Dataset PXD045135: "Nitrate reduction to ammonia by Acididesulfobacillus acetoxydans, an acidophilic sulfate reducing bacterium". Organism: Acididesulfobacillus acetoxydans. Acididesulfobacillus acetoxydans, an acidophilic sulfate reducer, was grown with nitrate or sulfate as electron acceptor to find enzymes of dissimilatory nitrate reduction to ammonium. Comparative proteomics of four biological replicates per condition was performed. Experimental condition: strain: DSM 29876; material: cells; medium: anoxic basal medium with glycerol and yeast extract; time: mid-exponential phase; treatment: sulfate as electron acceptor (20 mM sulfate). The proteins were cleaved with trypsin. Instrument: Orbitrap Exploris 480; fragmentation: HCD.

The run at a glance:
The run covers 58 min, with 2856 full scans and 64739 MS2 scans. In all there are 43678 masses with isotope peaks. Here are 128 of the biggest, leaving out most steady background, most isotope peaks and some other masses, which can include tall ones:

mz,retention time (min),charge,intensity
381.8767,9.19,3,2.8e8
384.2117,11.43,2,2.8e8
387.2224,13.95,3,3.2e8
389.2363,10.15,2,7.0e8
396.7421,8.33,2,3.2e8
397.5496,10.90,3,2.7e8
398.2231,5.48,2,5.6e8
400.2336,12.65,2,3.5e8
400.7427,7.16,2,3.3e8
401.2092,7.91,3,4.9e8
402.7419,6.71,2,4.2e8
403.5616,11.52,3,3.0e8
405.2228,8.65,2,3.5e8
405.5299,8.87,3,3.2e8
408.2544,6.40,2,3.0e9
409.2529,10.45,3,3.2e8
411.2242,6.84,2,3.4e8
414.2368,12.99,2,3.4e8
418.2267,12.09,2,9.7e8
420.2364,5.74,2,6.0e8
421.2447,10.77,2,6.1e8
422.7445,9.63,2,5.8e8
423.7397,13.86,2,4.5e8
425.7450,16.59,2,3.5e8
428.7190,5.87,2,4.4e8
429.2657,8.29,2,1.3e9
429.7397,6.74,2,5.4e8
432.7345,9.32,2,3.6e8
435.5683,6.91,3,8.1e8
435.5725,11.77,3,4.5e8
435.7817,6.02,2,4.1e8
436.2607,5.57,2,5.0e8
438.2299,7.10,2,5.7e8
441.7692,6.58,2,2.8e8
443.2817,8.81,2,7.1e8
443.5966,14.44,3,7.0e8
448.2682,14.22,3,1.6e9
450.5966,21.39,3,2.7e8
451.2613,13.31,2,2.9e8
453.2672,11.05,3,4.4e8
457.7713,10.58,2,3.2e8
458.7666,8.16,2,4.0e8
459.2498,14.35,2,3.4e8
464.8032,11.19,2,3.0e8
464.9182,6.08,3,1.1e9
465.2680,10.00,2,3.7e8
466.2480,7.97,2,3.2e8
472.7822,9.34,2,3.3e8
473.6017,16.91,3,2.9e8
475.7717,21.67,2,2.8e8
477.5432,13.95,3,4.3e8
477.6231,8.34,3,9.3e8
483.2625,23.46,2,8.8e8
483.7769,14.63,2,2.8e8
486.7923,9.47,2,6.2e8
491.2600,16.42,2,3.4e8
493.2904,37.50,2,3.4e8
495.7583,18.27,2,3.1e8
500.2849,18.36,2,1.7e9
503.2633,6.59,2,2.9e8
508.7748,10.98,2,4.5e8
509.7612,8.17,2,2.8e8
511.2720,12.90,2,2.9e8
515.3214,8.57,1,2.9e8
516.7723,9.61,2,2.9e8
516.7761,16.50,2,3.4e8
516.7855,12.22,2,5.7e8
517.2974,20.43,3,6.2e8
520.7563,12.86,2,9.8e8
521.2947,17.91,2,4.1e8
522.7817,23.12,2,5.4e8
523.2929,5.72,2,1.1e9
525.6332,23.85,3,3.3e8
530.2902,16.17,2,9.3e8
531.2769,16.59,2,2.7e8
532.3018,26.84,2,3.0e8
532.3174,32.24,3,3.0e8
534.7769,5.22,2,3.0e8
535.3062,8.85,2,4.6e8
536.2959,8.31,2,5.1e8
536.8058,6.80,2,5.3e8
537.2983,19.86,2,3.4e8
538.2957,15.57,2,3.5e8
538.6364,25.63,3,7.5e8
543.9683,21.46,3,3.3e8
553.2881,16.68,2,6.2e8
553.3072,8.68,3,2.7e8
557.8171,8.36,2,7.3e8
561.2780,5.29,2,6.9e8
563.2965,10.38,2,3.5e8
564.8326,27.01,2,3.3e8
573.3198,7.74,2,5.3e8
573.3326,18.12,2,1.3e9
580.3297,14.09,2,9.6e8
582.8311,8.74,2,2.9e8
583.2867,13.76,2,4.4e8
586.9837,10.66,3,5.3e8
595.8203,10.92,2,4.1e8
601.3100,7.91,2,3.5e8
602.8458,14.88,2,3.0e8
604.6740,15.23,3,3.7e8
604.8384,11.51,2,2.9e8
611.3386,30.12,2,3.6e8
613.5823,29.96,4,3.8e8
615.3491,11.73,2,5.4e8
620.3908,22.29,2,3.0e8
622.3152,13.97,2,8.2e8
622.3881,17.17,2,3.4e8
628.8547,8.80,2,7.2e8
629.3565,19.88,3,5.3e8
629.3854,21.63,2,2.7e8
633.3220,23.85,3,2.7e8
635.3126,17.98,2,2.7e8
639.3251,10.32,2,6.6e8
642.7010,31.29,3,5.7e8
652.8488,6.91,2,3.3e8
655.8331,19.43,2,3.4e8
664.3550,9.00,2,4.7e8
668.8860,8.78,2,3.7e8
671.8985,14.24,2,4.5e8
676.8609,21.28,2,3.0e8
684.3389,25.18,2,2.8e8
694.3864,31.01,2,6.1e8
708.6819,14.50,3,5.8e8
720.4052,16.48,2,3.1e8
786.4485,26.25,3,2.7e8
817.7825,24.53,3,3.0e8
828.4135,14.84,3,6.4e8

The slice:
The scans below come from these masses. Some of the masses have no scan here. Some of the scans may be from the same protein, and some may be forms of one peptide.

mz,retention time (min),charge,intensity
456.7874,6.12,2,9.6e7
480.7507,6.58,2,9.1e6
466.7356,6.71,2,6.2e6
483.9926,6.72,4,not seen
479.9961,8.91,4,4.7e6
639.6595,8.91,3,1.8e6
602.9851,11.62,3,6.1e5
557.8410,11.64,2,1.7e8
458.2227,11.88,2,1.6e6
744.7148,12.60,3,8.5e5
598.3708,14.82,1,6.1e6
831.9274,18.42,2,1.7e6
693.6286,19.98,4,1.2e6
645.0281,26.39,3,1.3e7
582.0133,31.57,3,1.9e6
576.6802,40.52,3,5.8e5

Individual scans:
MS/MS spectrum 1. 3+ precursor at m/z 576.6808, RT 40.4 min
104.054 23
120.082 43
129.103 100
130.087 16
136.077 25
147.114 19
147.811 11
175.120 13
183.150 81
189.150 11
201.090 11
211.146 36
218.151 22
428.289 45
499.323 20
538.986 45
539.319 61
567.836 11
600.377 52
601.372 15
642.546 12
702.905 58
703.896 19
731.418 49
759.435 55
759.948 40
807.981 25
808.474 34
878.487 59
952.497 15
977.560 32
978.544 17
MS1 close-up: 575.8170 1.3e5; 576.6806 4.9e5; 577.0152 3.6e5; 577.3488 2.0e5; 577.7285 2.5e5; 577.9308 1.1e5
Ion assignments: imm M (104.054), imm F (120.082), y_1-H2O (129.103), y_1-NH3 (130.087), y_1 (147.114), a_2 (183.150), b_2 (211.146), y_2 (218.151), y_4 (428.289), y_5 (499.323), y_15^3 (538.986), y_15^3 13C (539.319), y_6 (600.377), y_13^2 (702.905), y_7 (731.418), y_15^2 (807.981), y_8 (878.487), y_9 (977.560)
First choice: LPLGELKVFMTAPLAK - 99%
Source protein: Uncharacterized ArCR, COG2043 (DEACI_1328, A0A8S0Y2D8)

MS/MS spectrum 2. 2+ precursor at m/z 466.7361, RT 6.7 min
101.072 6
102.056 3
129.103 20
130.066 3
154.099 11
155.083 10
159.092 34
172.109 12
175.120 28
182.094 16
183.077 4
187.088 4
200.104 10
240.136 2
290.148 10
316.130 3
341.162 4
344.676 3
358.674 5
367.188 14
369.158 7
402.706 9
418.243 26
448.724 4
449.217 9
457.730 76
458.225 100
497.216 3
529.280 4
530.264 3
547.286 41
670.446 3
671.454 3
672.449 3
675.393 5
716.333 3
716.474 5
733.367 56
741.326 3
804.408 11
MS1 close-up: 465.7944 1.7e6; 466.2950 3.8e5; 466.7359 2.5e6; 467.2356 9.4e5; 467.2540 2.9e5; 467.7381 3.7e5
Ion assignments: a_1 (101.072), imm E (102.056), imm W (159.092), a_2 (172.109), y_1 (175.120), b_2-H2O (182.094), b_2-NH3 (183.077), b_2 (200.104), y_2 (290.148), int. WE (316.130), y_5-NH3^2 (358.674), y_5^2 (367.188), b_3-NH3 (369.158), y_6^2 (402.706), y_3 (418.243), precursor-H2O^2 (457.730), precursor-NH3^2 (458.225), b_4-H2O (497.216), y_4-H2O (529.280), y_4-NH3 (530.264), y_4 (547.286), y_5-NH3 (716.333), y_5 (733.367), b_6-NH3 (741.326), y_6 (804.408)
First choice: QAWEKDR - 99%
Source protein: Phosphomethylpyrimidine synthase (DEACI_0775, A0A8S0Y1Z0)

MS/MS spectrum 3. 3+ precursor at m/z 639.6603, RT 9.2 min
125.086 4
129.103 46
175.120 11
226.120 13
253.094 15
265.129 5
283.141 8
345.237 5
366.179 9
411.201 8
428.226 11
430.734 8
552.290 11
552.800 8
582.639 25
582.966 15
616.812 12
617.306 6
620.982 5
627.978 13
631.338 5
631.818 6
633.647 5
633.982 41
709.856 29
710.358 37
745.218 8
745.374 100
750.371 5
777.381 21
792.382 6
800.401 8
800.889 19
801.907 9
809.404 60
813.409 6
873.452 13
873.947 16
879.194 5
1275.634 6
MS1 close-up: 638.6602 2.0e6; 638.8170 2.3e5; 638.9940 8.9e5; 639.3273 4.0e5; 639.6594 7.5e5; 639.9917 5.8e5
Ion assignments: y_1 (175.120), b_3-NH3 (283.141), b_4-NH3 (411.201), b_4 (428.226), y_7^2 (430.734), y_9^2 (552.290), y_14^3 (582.639), y_10^2 (616.812), precursor-NH3^3 (633.982), y_11^2 (709.856), y_11^2 13C (710.358), y_12^2 (745.374), y_13-H2O^2 (800.401), y_13-NH3^2 (800.889), y_13^2 (809.404), y_14^2 (873.452), y_14^2 13C (873.947)
First choice: GNKQAWEKDRQMAQAR - 99%
Source protein: Phosphomethylpyrimidine synthase (DEACI_0775, A0A8S0Y1Z0)

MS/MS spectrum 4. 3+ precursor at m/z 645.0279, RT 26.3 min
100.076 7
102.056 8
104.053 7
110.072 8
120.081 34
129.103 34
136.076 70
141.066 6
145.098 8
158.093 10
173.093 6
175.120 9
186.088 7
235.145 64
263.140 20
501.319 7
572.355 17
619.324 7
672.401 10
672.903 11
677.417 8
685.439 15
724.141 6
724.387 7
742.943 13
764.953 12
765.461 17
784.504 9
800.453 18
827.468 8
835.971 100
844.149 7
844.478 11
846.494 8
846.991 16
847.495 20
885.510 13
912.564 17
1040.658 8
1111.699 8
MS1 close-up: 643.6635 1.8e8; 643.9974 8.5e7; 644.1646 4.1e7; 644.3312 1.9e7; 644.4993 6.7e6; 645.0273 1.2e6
Ion assignments: imm E (102.056), imm M (104.053), imm Y (136.076), int. AT-CO (145.098), y_1-NH3 (158.093), int. AT (173.093), y_1 (175.120), a_2 (235.145), b_2 (263.140), y_4 (501.319), y_5 (572.355), y_12^2 (677.417), y_6 (685.439), y_13^2 (742.943), y_7 (784.504), y_14^2 (800.453), y_15^2 (835.971), y_16^2 (885.510), y_8 (912.564), y_9 (1040.658), y_10 (1111.699)
First choice: YVADMELAKQVLATKPR - 99%
Source protein: Uncharacterized ArCR, COG2043 (DEACI_1328, A0A8S0Y2D8)

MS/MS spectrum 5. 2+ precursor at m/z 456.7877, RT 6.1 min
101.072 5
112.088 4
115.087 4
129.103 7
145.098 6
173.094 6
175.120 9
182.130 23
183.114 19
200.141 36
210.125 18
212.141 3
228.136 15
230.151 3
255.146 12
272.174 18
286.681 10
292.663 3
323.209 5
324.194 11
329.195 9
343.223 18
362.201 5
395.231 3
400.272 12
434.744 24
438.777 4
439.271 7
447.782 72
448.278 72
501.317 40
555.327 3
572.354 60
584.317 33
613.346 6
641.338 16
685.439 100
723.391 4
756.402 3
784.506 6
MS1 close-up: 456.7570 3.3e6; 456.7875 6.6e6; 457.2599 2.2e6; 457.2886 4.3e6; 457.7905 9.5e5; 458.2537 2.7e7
Compared with scan 4, the neutral mass is about 1020.50 Da lighter. Recurring here: that scan's y_1, y_4, y_5, y_6 and y_7.
Ion assignments: a_1 (101.072), imm R-NH3 (112.088), int. AT-CO (145.098), int. AT (173.094), y_1 (175.120), a_2 (200.141), b_2-H2O (210.125), int. TK-H2O (212.141), b_2 (228.136), int. TK (230.151), y_2-NH3 (255.146), y_2 (272.174), y_5^2 (286.681), b_3-H2O (323.209), b_3-NH3 (324.194), y_6^2 (343.223), b_4-NH3 (395.231), y_3 (400.272), precursor-H2O^2 (447.782), precursor-NH3^2 (448.278), y_4 (501.317), y_5-NH3 (555.327), y_5 (572.354), y_6 (685.439), y_7 (784.506)
First choice: QVLATKPR - 99%
Source protein: Uncharacterized ArCR, COG2043 (DEACI_1328, A0A8S0Y2D8)

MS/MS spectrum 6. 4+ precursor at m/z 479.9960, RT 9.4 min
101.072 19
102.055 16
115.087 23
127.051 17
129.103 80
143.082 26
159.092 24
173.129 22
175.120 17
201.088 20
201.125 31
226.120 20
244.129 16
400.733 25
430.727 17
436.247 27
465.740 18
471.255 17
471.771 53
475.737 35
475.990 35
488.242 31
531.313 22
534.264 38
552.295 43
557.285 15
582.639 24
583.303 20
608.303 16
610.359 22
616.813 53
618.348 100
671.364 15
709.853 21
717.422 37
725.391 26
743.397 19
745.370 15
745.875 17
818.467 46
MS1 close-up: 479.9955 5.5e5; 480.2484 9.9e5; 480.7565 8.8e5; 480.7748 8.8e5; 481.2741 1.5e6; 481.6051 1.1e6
The same neutral mass as scan 3, at another charge and at about the same time. Recurring here: scan 3's y_1, y_7^2, y_9^2, y_10^2, y_11^2, y_12^2 and y_14^3.
Ion assignments: imm Q (101.072), imm E (102.055), imm W (159.092), y_1 (175.120), y_7^2 (430.727), y_15^4 (465.740), precursor-NH3^4 (475.737), precursor-NH3^4 13C (475.990), y_8^2 (488.242), y_9^2 (552.295), y_14^3 (582.639), y_10-NH3^2 (608.303), y_10^2 (616.813), y_11^2 (709.853), y_12^2 (745.370), y_12^2 13C (745.875)
First choice: GNKQAWEKDRQMAQAR - 99%
Source protein: Phosphomethylpyrimidine synthase (DEACI_0775, A0A8S0Y1Z0)
Likely interfering peptide: AATVSGVVEK, 2+, precursor 480.77. Ions: b_2 (143.082), b_3 (244.129), y_5 (531.313), y_6 (618.348), y_8 (818.467)

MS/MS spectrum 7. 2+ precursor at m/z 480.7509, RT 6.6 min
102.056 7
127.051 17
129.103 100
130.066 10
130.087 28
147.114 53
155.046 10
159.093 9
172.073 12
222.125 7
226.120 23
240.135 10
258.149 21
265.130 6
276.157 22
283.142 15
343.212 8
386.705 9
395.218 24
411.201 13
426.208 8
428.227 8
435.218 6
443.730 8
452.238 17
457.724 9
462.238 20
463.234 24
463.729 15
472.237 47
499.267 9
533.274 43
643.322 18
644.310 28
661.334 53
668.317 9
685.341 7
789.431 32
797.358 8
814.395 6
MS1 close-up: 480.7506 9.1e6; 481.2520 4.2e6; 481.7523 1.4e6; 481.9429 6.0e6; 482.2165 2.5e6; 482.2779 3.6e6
Ion assignments: imm E (102.056), y_1-H2O (129.103), y_1-NH3 (130.087), y_1 (147.114), b_2-NH3 (155.046), imm W (159.093), b_2 (172.073), y_2-H2O (258.149), y_2 (276.157), b_3-NH3 (283.142), y_6-NH3^2 (386.705), y_6^2 (395.218), b_4-NH3 (411.201), b_4 (428.227), y_7-NH3^2 (443.730), y_7^2 (452.238), y_3 (462.238), precursor-NH3^2 (472.237), b_5 (499.267), y_4 (533.274), y_5-H2O (643.322), y_5-NH3 (644.310), y_5 (661.334), b_6-NH3 (668.317), b_6 (685.341), y_6 (789.431), b_7-NH3 (797.358), b_7 (814.395)
First choice: GNKQAWEK - 99%
Source protein: Phosphomethylpyrimidine synthase (DEACI_0775, A0A8S0Y1Z0)

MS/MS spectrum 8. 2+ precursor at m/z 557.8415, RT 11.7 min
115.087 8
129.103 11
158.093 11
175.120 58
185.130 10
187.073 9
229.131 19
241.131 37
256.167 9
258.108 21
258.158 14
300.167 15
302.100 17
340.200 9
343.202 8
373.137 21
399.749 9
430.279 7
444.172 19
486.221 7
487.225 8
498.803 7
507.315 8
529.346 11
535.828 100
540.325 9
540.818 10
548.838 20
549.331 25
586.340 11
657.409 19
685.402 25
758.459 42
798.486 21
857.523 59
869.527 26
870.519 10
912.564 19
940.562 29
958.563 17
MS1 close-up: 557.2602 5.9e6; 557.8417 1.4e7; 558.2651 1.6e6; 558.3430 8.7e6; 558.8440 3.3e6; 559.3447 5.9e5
Ion assignments: y_1-NH3 (158.093), y_1 (175.120), int. LA (185.130), y_2-NH3 (229.131), b_2-NH3 (241.131), int. LAA (256.167), b_2 (258.158), y_3-NH3 (300.167), b_3-NH3 (340.200), b_6^2 (343.202), b_7^2 (399.749), y_4 (430.279), y_9-NH3^2 (498.803), y_9^2 (507.315), y_5 (529.346), precursor-H2O^2 (548.838), precursor-NH3^2 (549.331), b_5 (586.340), y_6 (657.409), b_6 (685.402), y_7 (758.459), b_7 (798.486), y_8 (857.523), b_8 (869.527), a_9 (912.564), b_9 (940.562)
First choice: TRVTQVLAAR - 99%
Source protein: Phosphomethylpyrimidine synthase (DEACI_0775, A0A8S0Y1Z0)

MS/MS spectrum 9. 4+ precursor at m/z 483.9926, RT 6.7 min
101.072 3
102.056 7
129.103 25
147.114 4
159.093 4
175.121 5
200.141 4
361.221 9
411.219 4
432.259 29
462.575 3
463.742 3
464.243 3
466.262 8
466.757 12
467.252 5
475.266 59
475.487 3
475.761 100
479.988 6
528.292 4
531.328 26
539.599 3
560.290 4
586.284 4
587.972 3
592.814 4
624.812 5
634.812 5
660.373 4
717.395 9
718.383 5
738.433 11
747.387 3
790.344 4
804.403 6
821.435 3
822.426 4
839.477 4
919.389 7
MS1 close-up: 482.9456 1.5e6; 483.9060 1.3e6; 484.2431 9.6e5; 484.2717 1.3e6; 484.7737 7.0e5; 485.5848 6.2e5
Relative to scan 3, the neutral mass is about 15.98 Da heavier. Shared peaks include that scan's y_1. Shifted by that mass, divided by the ion's charge: that scan's y_9^2 to 560.290, y_10^2 to 624.812, y_14^3 to 587.972.
Ion assignments: imm Q (101.072), imm E (102.056), imm W (159.093), y_1 (175.121), y_5-CH4SO (528.292), y_9^2 (560.290), y_14^3 (587.972), y_10-CH4SO^2 (592.814), y_10^2 (624.812)
First choice: GNKQAWEKDRQM[+15.9949]AQAR - 90%
Source protein: Phosphomethylpyrimidine synthase (DEACI_0775, A0A8S0Y1Z0)

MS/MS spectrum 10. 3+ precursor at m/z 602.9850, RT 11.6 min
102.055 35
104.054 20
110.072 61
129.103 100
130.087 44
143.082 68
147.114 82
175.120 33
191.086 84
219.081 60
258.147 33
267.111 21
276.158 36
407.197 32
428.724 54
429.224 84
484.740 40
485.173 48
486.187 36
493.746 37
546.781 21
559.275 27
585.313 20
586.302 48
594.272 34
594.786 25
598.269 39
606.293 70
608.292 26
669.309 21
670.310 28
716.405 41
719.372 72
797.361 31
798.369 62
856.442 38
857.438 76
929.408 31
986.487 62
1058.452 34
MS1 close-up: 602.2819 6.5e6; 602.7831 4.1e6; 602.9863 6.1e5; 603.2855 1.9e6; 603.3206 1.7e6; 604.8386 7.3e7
Ion assignments: imm E (102.055), imm M (104.054), y_1-H2O (129.103), y_1-NH3 (130.087), y_1 (147.114), b_6 (716.405)
First choice: KPVYEVPEATM[+15.9949]AAEKK - 60%; alternatively anything else - 40%
Source protein: UvrABC system protein B (uvrB, A0A8S0XAC8), if the peptide is right
Likely interfering peptide: SMEHLAQMEK, 2+, precursor 602.28. Ions: b_2 (219.081), y_3 (407.197), b_5 (598.269), y_5 (606.293), y_6 (719.372), b_7 (797.361)

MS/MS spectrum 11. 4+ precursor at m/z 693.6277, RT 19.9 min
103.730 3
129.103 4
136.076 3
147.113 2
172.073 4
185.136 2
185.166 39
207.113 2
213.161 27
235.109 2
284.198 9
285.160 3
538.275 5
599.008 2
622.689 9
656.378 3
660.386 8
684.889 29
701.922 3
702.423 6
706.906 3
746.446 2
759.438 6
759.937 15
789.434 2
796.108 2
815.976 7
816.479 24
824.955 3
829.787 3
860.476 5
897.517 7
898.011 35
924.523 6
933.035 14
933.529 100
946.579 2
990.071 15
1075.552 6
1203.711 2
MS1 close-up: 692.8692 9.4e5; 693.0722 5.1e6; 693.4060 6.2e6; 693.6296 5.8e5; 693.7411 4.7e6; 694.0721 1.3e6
Ion assignments: y_1-H2O (129.103), imm Y (136.076), y_1 (147.113), b_2 (172.073), b_3 (285.160), y_10^2 (538.275), y_21^3 (796.108), y_22^3 (829.787), y_10 (1075.552)
First choice: NGITPQTIRKPVYEVPEATMAAEKK - 60%; alternatively anything else - 40%
Source protein: UvrABC system protein B (uvrB, A0A8S0XAC8), if the peptide is right

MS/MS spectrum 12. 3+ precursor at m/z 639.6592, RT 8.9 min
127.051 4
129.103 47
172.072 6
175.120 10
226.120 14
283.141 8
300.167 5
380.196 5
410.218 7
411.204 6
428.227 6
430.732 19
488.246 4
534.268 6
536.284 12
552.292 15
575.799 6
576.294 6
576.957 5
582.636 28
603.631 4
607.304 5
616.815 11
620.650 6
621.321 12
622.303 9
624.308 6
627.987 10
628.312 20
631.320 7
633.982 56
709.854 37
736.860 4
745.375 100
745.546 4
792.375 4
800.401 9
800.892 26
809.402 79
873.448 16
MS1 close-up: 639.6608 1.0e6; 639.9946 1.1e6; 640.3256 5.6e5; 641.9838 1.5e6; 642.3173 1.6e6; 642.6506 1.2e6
The same neutral mass as scan 6, at another charge. The peaks in common include that scan's y_1, y_7^2, y_8^2, y_9^2, y_10^2, y_11^2, y_12^2 and y_14^3.
Ion assignments: b_2 (172.072), y_1 (175.120), b_3-NH3 (283.141), b_3 (300.167), b_4-H2O (410.218), b_4-NH3 (411.204), b_4 (428.227), y_7^2 (430.732), y_8^2 (488.246), y_9^2 (552.292), y_5 (576.294), y_14^3 (582.636), b_10^2 (607.304), y_10^2 (616.815), y_15^3 (620.650), precursor-NH3^3 (633.982), y_11^2 (709.854), b_12^2 (736.860), y_12^2 (745.375), y_13-H2O^2 (800.401), y_13-NH3^2 (800.892), y_13^2 (809.402), y_14^2 (873.448)
First choice: GNKQAWEKDRQMAQAR - 99%
Source protein: Phosphomethylpyrimidine synthase (DEACI_0775, A0A8S0Y1Z0)

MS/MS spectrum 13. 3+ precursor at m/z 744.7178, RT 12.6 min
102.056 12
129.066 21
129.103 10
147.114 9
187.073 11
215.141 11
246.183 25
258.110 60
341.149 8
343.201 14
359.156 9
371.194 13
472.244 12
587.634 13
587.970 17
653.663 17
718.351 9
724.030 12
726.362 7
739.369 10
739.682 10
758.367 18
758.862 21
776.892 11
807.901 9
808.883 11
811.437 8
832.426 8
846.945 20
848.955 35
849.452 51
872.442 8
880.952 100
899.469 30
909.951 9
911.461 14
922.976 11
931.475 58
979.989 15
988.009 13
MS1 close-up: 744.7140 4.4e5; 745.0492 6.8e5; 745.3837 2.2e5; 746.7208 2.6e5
Ion assignments: imm E (102.056), b_2 (129.066), y_1-H2O (129.103), y_1 (147.114), int. GE (187.073), int. IT (215.141), y_2 (246.183), b_3 (258.110), y_3-H2O (343.201), b_4 (371.194), b_5 (472.244), y_14^2 (832.426), y_15-CH4SO^2 (848.955), y_15-CH4SO^2 13C (849.452), y_15-NH3^2 (872.442), y_15^2 (880.952), y_16^2 (931.475), y_17^2 (988.009)
First choice: AGEITPEM[+15.9949]ETVAKRENVDVK - 90%
Source protein: Phosphomethylpyrimidine synthase (DEACI_0775, A0A8S0Y1Z0)

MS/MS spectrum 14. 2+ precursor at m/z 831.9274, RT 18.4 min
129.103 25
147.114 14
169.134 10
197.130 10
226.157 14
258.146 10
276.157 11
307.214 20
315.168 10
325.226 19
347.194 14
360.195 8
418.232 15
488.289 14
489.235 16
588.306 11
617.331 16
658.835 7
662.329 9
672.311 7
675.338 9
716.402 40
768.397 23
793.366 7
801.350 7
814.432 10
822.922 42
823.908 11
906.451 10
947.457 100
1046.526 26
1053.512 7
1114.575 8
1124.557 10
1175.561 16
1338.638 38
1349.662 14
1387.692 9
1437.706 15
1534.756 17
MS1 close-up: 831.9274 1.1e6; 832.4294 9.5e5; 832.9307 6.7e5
Ion assignments: y_1-H2O (129.103), y_1 (147.114), int. PV-CO (169.134), int. PV (197.130), b_2 (226.157), y_2-H2O (258.146), y_2 (276.157), b_3-H2O (307.214), b_3 (325.226), y_3 (347.194), int. PVY (360.195), y_4 (418.232), b_4 (488.289), int. PVYE (489.235), int. PVYEV (588.306), b_5 (617.331), b_12^2 (658.835), b_6 (716.402), precursor-H2O^2 (822.922), y_9 (947.457), y_10 (1046.526), b_10 (1114.575), y_11 (1175.561), y_12 (1338.638), b_13 (1387.692), y_13 (1437.706), y_14 (1534.756)
First choice: KPVYEVPEATMAAEK - 99%
Source protein: UvrABC system protein B (uvrB, A0A8S0XAC8)
Likely interfering peptide: KGEPQAFLMGNSATGR, 2+, precursor 832.42. Ions: b_3 (315.168), y_7 (662.329), y_8 (793.366), y_9 (906.451), y_11 (1124.557), y_13 (1349.662)

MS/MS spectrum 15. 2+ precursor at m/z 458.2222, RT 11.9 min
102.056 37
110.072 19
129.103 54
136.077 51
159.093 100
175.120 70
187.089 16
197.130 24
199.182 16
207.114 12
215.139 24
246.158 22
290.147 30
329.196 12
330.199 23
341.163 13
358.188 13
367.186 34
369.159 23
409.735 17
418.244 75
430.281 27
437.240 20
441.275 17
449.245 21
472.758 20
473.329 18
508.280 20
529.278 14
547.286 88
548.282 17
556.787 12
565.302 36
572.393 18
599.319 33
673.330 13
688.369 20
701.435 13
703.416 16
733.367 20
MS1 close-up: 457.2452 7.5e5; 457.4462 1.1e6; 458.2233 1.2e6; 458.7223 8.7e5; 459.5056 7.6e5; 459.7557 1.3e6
Relative to scan 2, this peptide measures about 17.03 Da lighter. Shared peaks include scan 2's y_1, y_2, y_3, y_4, y_5 and y_5^2.
Ion assignments: imm E (102.056), imm W (159.093), y_1 (175.120), y_2 (290.147), a_3 (341.163), y_5^2 (367.186), b_3 (369.159), y_3 (418.244), y_4-H2O (529.278), y_4 (547.286), y_5 (733.367)
First choice: [-17.0265]-QAWEKDR - 99%
Source protein: Phosphomethylpyrimidine synthase (DEACI_0775, A0A8S0Y1Z0)
Likely interfering peptide: RNSVSEEVGRLK, 3+, precursor 458.59. Ions: b_3 (358.188), y_5 (572.393), b_6 (673.330), y_6 (701.435)

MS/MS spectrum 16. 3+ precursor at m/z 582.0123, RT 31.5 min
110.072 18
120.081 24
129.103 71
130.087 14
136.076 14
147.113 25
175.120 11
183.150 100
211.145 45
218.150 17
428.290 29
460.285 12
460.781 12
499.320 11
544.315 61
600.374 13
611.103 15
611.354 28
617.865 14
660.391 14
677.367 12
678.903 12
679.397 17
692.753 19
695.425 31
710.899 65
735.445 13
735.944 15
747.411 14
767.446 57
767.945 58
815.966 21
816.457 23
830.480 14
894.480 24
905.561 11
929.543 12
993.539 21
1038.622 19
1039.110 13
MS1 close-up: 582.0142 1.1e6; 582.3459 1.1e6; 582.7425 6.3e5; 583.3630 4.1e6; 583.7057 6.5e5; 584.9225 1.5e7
Against scan 1, this peptide measures about 15.99 Da heavier. Shared peaks include that scan's b_2, y_1, y_2, y_4, y_5 and y_6. Moved by the same mass, divided by the ion's charge: scan 1's y_7 to 747.411, y_8 to 894.480, y_9 to 993.539, y_13^2 to 710.899, y_15^2 to 815.966.
Ion assignments: imm F (120.081), y_1-H2O (129.103), y_1-NH3 (130.087), y_1 (147.113), a_2 (183.150), b_2 (211.145), y_2 (218.150), y_4 (428.290), y_5 (499.320), y_15^3 (544.315), y_6 (600.374), y_11^2 (617.865), y_13-CH4SO^2 (678.903), y_13^2 (710.899), y_14-CH4SO^2 (735.445), y_14-CH4SO^2 13C (735.944), y_7 (747.411), y_14^2 (767.446), y_14^2 13C (767.945), y_15^2 (815.966), y_8-CH4SO (830.480), y_8 (894.480), y_9-CH4SO (929.543), y_9 (993.539)
First choice: LPLGELKVFM[+15.9949]TAPLAK - 99%
Source protein: Uncharacterized ArCR, COG2043 (DEACI_1328, A0A8S0Y2D8)

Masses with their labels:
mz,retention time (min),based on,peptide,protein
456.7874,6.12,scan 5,QVLATKPR,"Uncharacterized ArCR, COG2043 (A0A8S0Y2D8)"
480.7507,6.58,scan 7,GNKQAWEK,Phosphomethylpyrimidine synthase (A0A8S0Y1Z0)
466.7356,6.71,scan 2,QAWEKDR,Phosphomethylpyrimidine synthase (A0A8S0Y1Z0)
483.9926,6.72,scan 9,GNKQAWEKDRQM[+15.9949]AQAR,Phosphomethylpyrimidine synthase (A0A8S0Y1Z0)
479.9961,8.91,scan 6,GNKQAWEKDRQMAQAR,Phosphomethylpyrimidine synthase (A0A8S0Y1Z0)
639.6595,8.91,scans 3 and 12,GNKQAWEKDRQMAQAR,Phosphomethylpyrimidine synthase (A0A8S0Y1Z0)
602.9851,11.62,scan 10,KPVYEVPEATM[+15.9949]AAEKK (uncertain),"uvrB, if the peptide is right"
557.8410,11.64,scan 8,TRVTQVLAAR,Phosphomethylpyrimidine synthase (A0A8S0Y1Z0)
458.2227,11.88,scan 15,[-17.0265]-QAWEKDR,Phosphomethylpyrimidine synthase (A0A8S0Y1Z0)
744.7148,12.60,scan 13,AGEITPEM[+15.9949]ETVAKRENVDVK,Phosphomethylpyrimidine synthase (A0A8S0Y1Z0)
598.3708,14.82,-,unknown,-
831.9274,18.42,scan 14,KPVYEVPEATMAAEK,uvrB
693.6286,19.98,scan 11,NGITPQTIRKPVYEVPEATMAAEKK (uncertain),"uvrB, if the peptide is right"
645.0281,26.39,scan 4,YVADMELAKQVLATKPR,"Uncharacterized ArCR, COG2043 (A0A8S0Y2D8)"
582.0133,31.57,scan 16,LPLGELKVFM[+15.9949]TAPLAK,"Uncharacterized ArCR, COG2043 (A0A8S0Y2D8)"
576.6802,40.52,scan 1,LPLGELKVFMTAPLAK,"Uncharacterized ArCR, COG2043 (A0A8S0Y2D8)"

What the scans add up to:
- Scans 1, 4, 5 and 16: 3 peptides of Uncharacterized ArCR, COG2043 (DEACI_1328, A0A8S0Y2D8). These scans cover residues 100-132 of its 261 residues.
- Scans 2, 3, 6, 7, 8, 9, 12, 13 and 15: 5 peptides of Phosphomethylpyrimidine synthase (DEACI_0775, A0A8S0Y1Z0). These scans cover residues 2-31 and 364-379 of its 429 residues.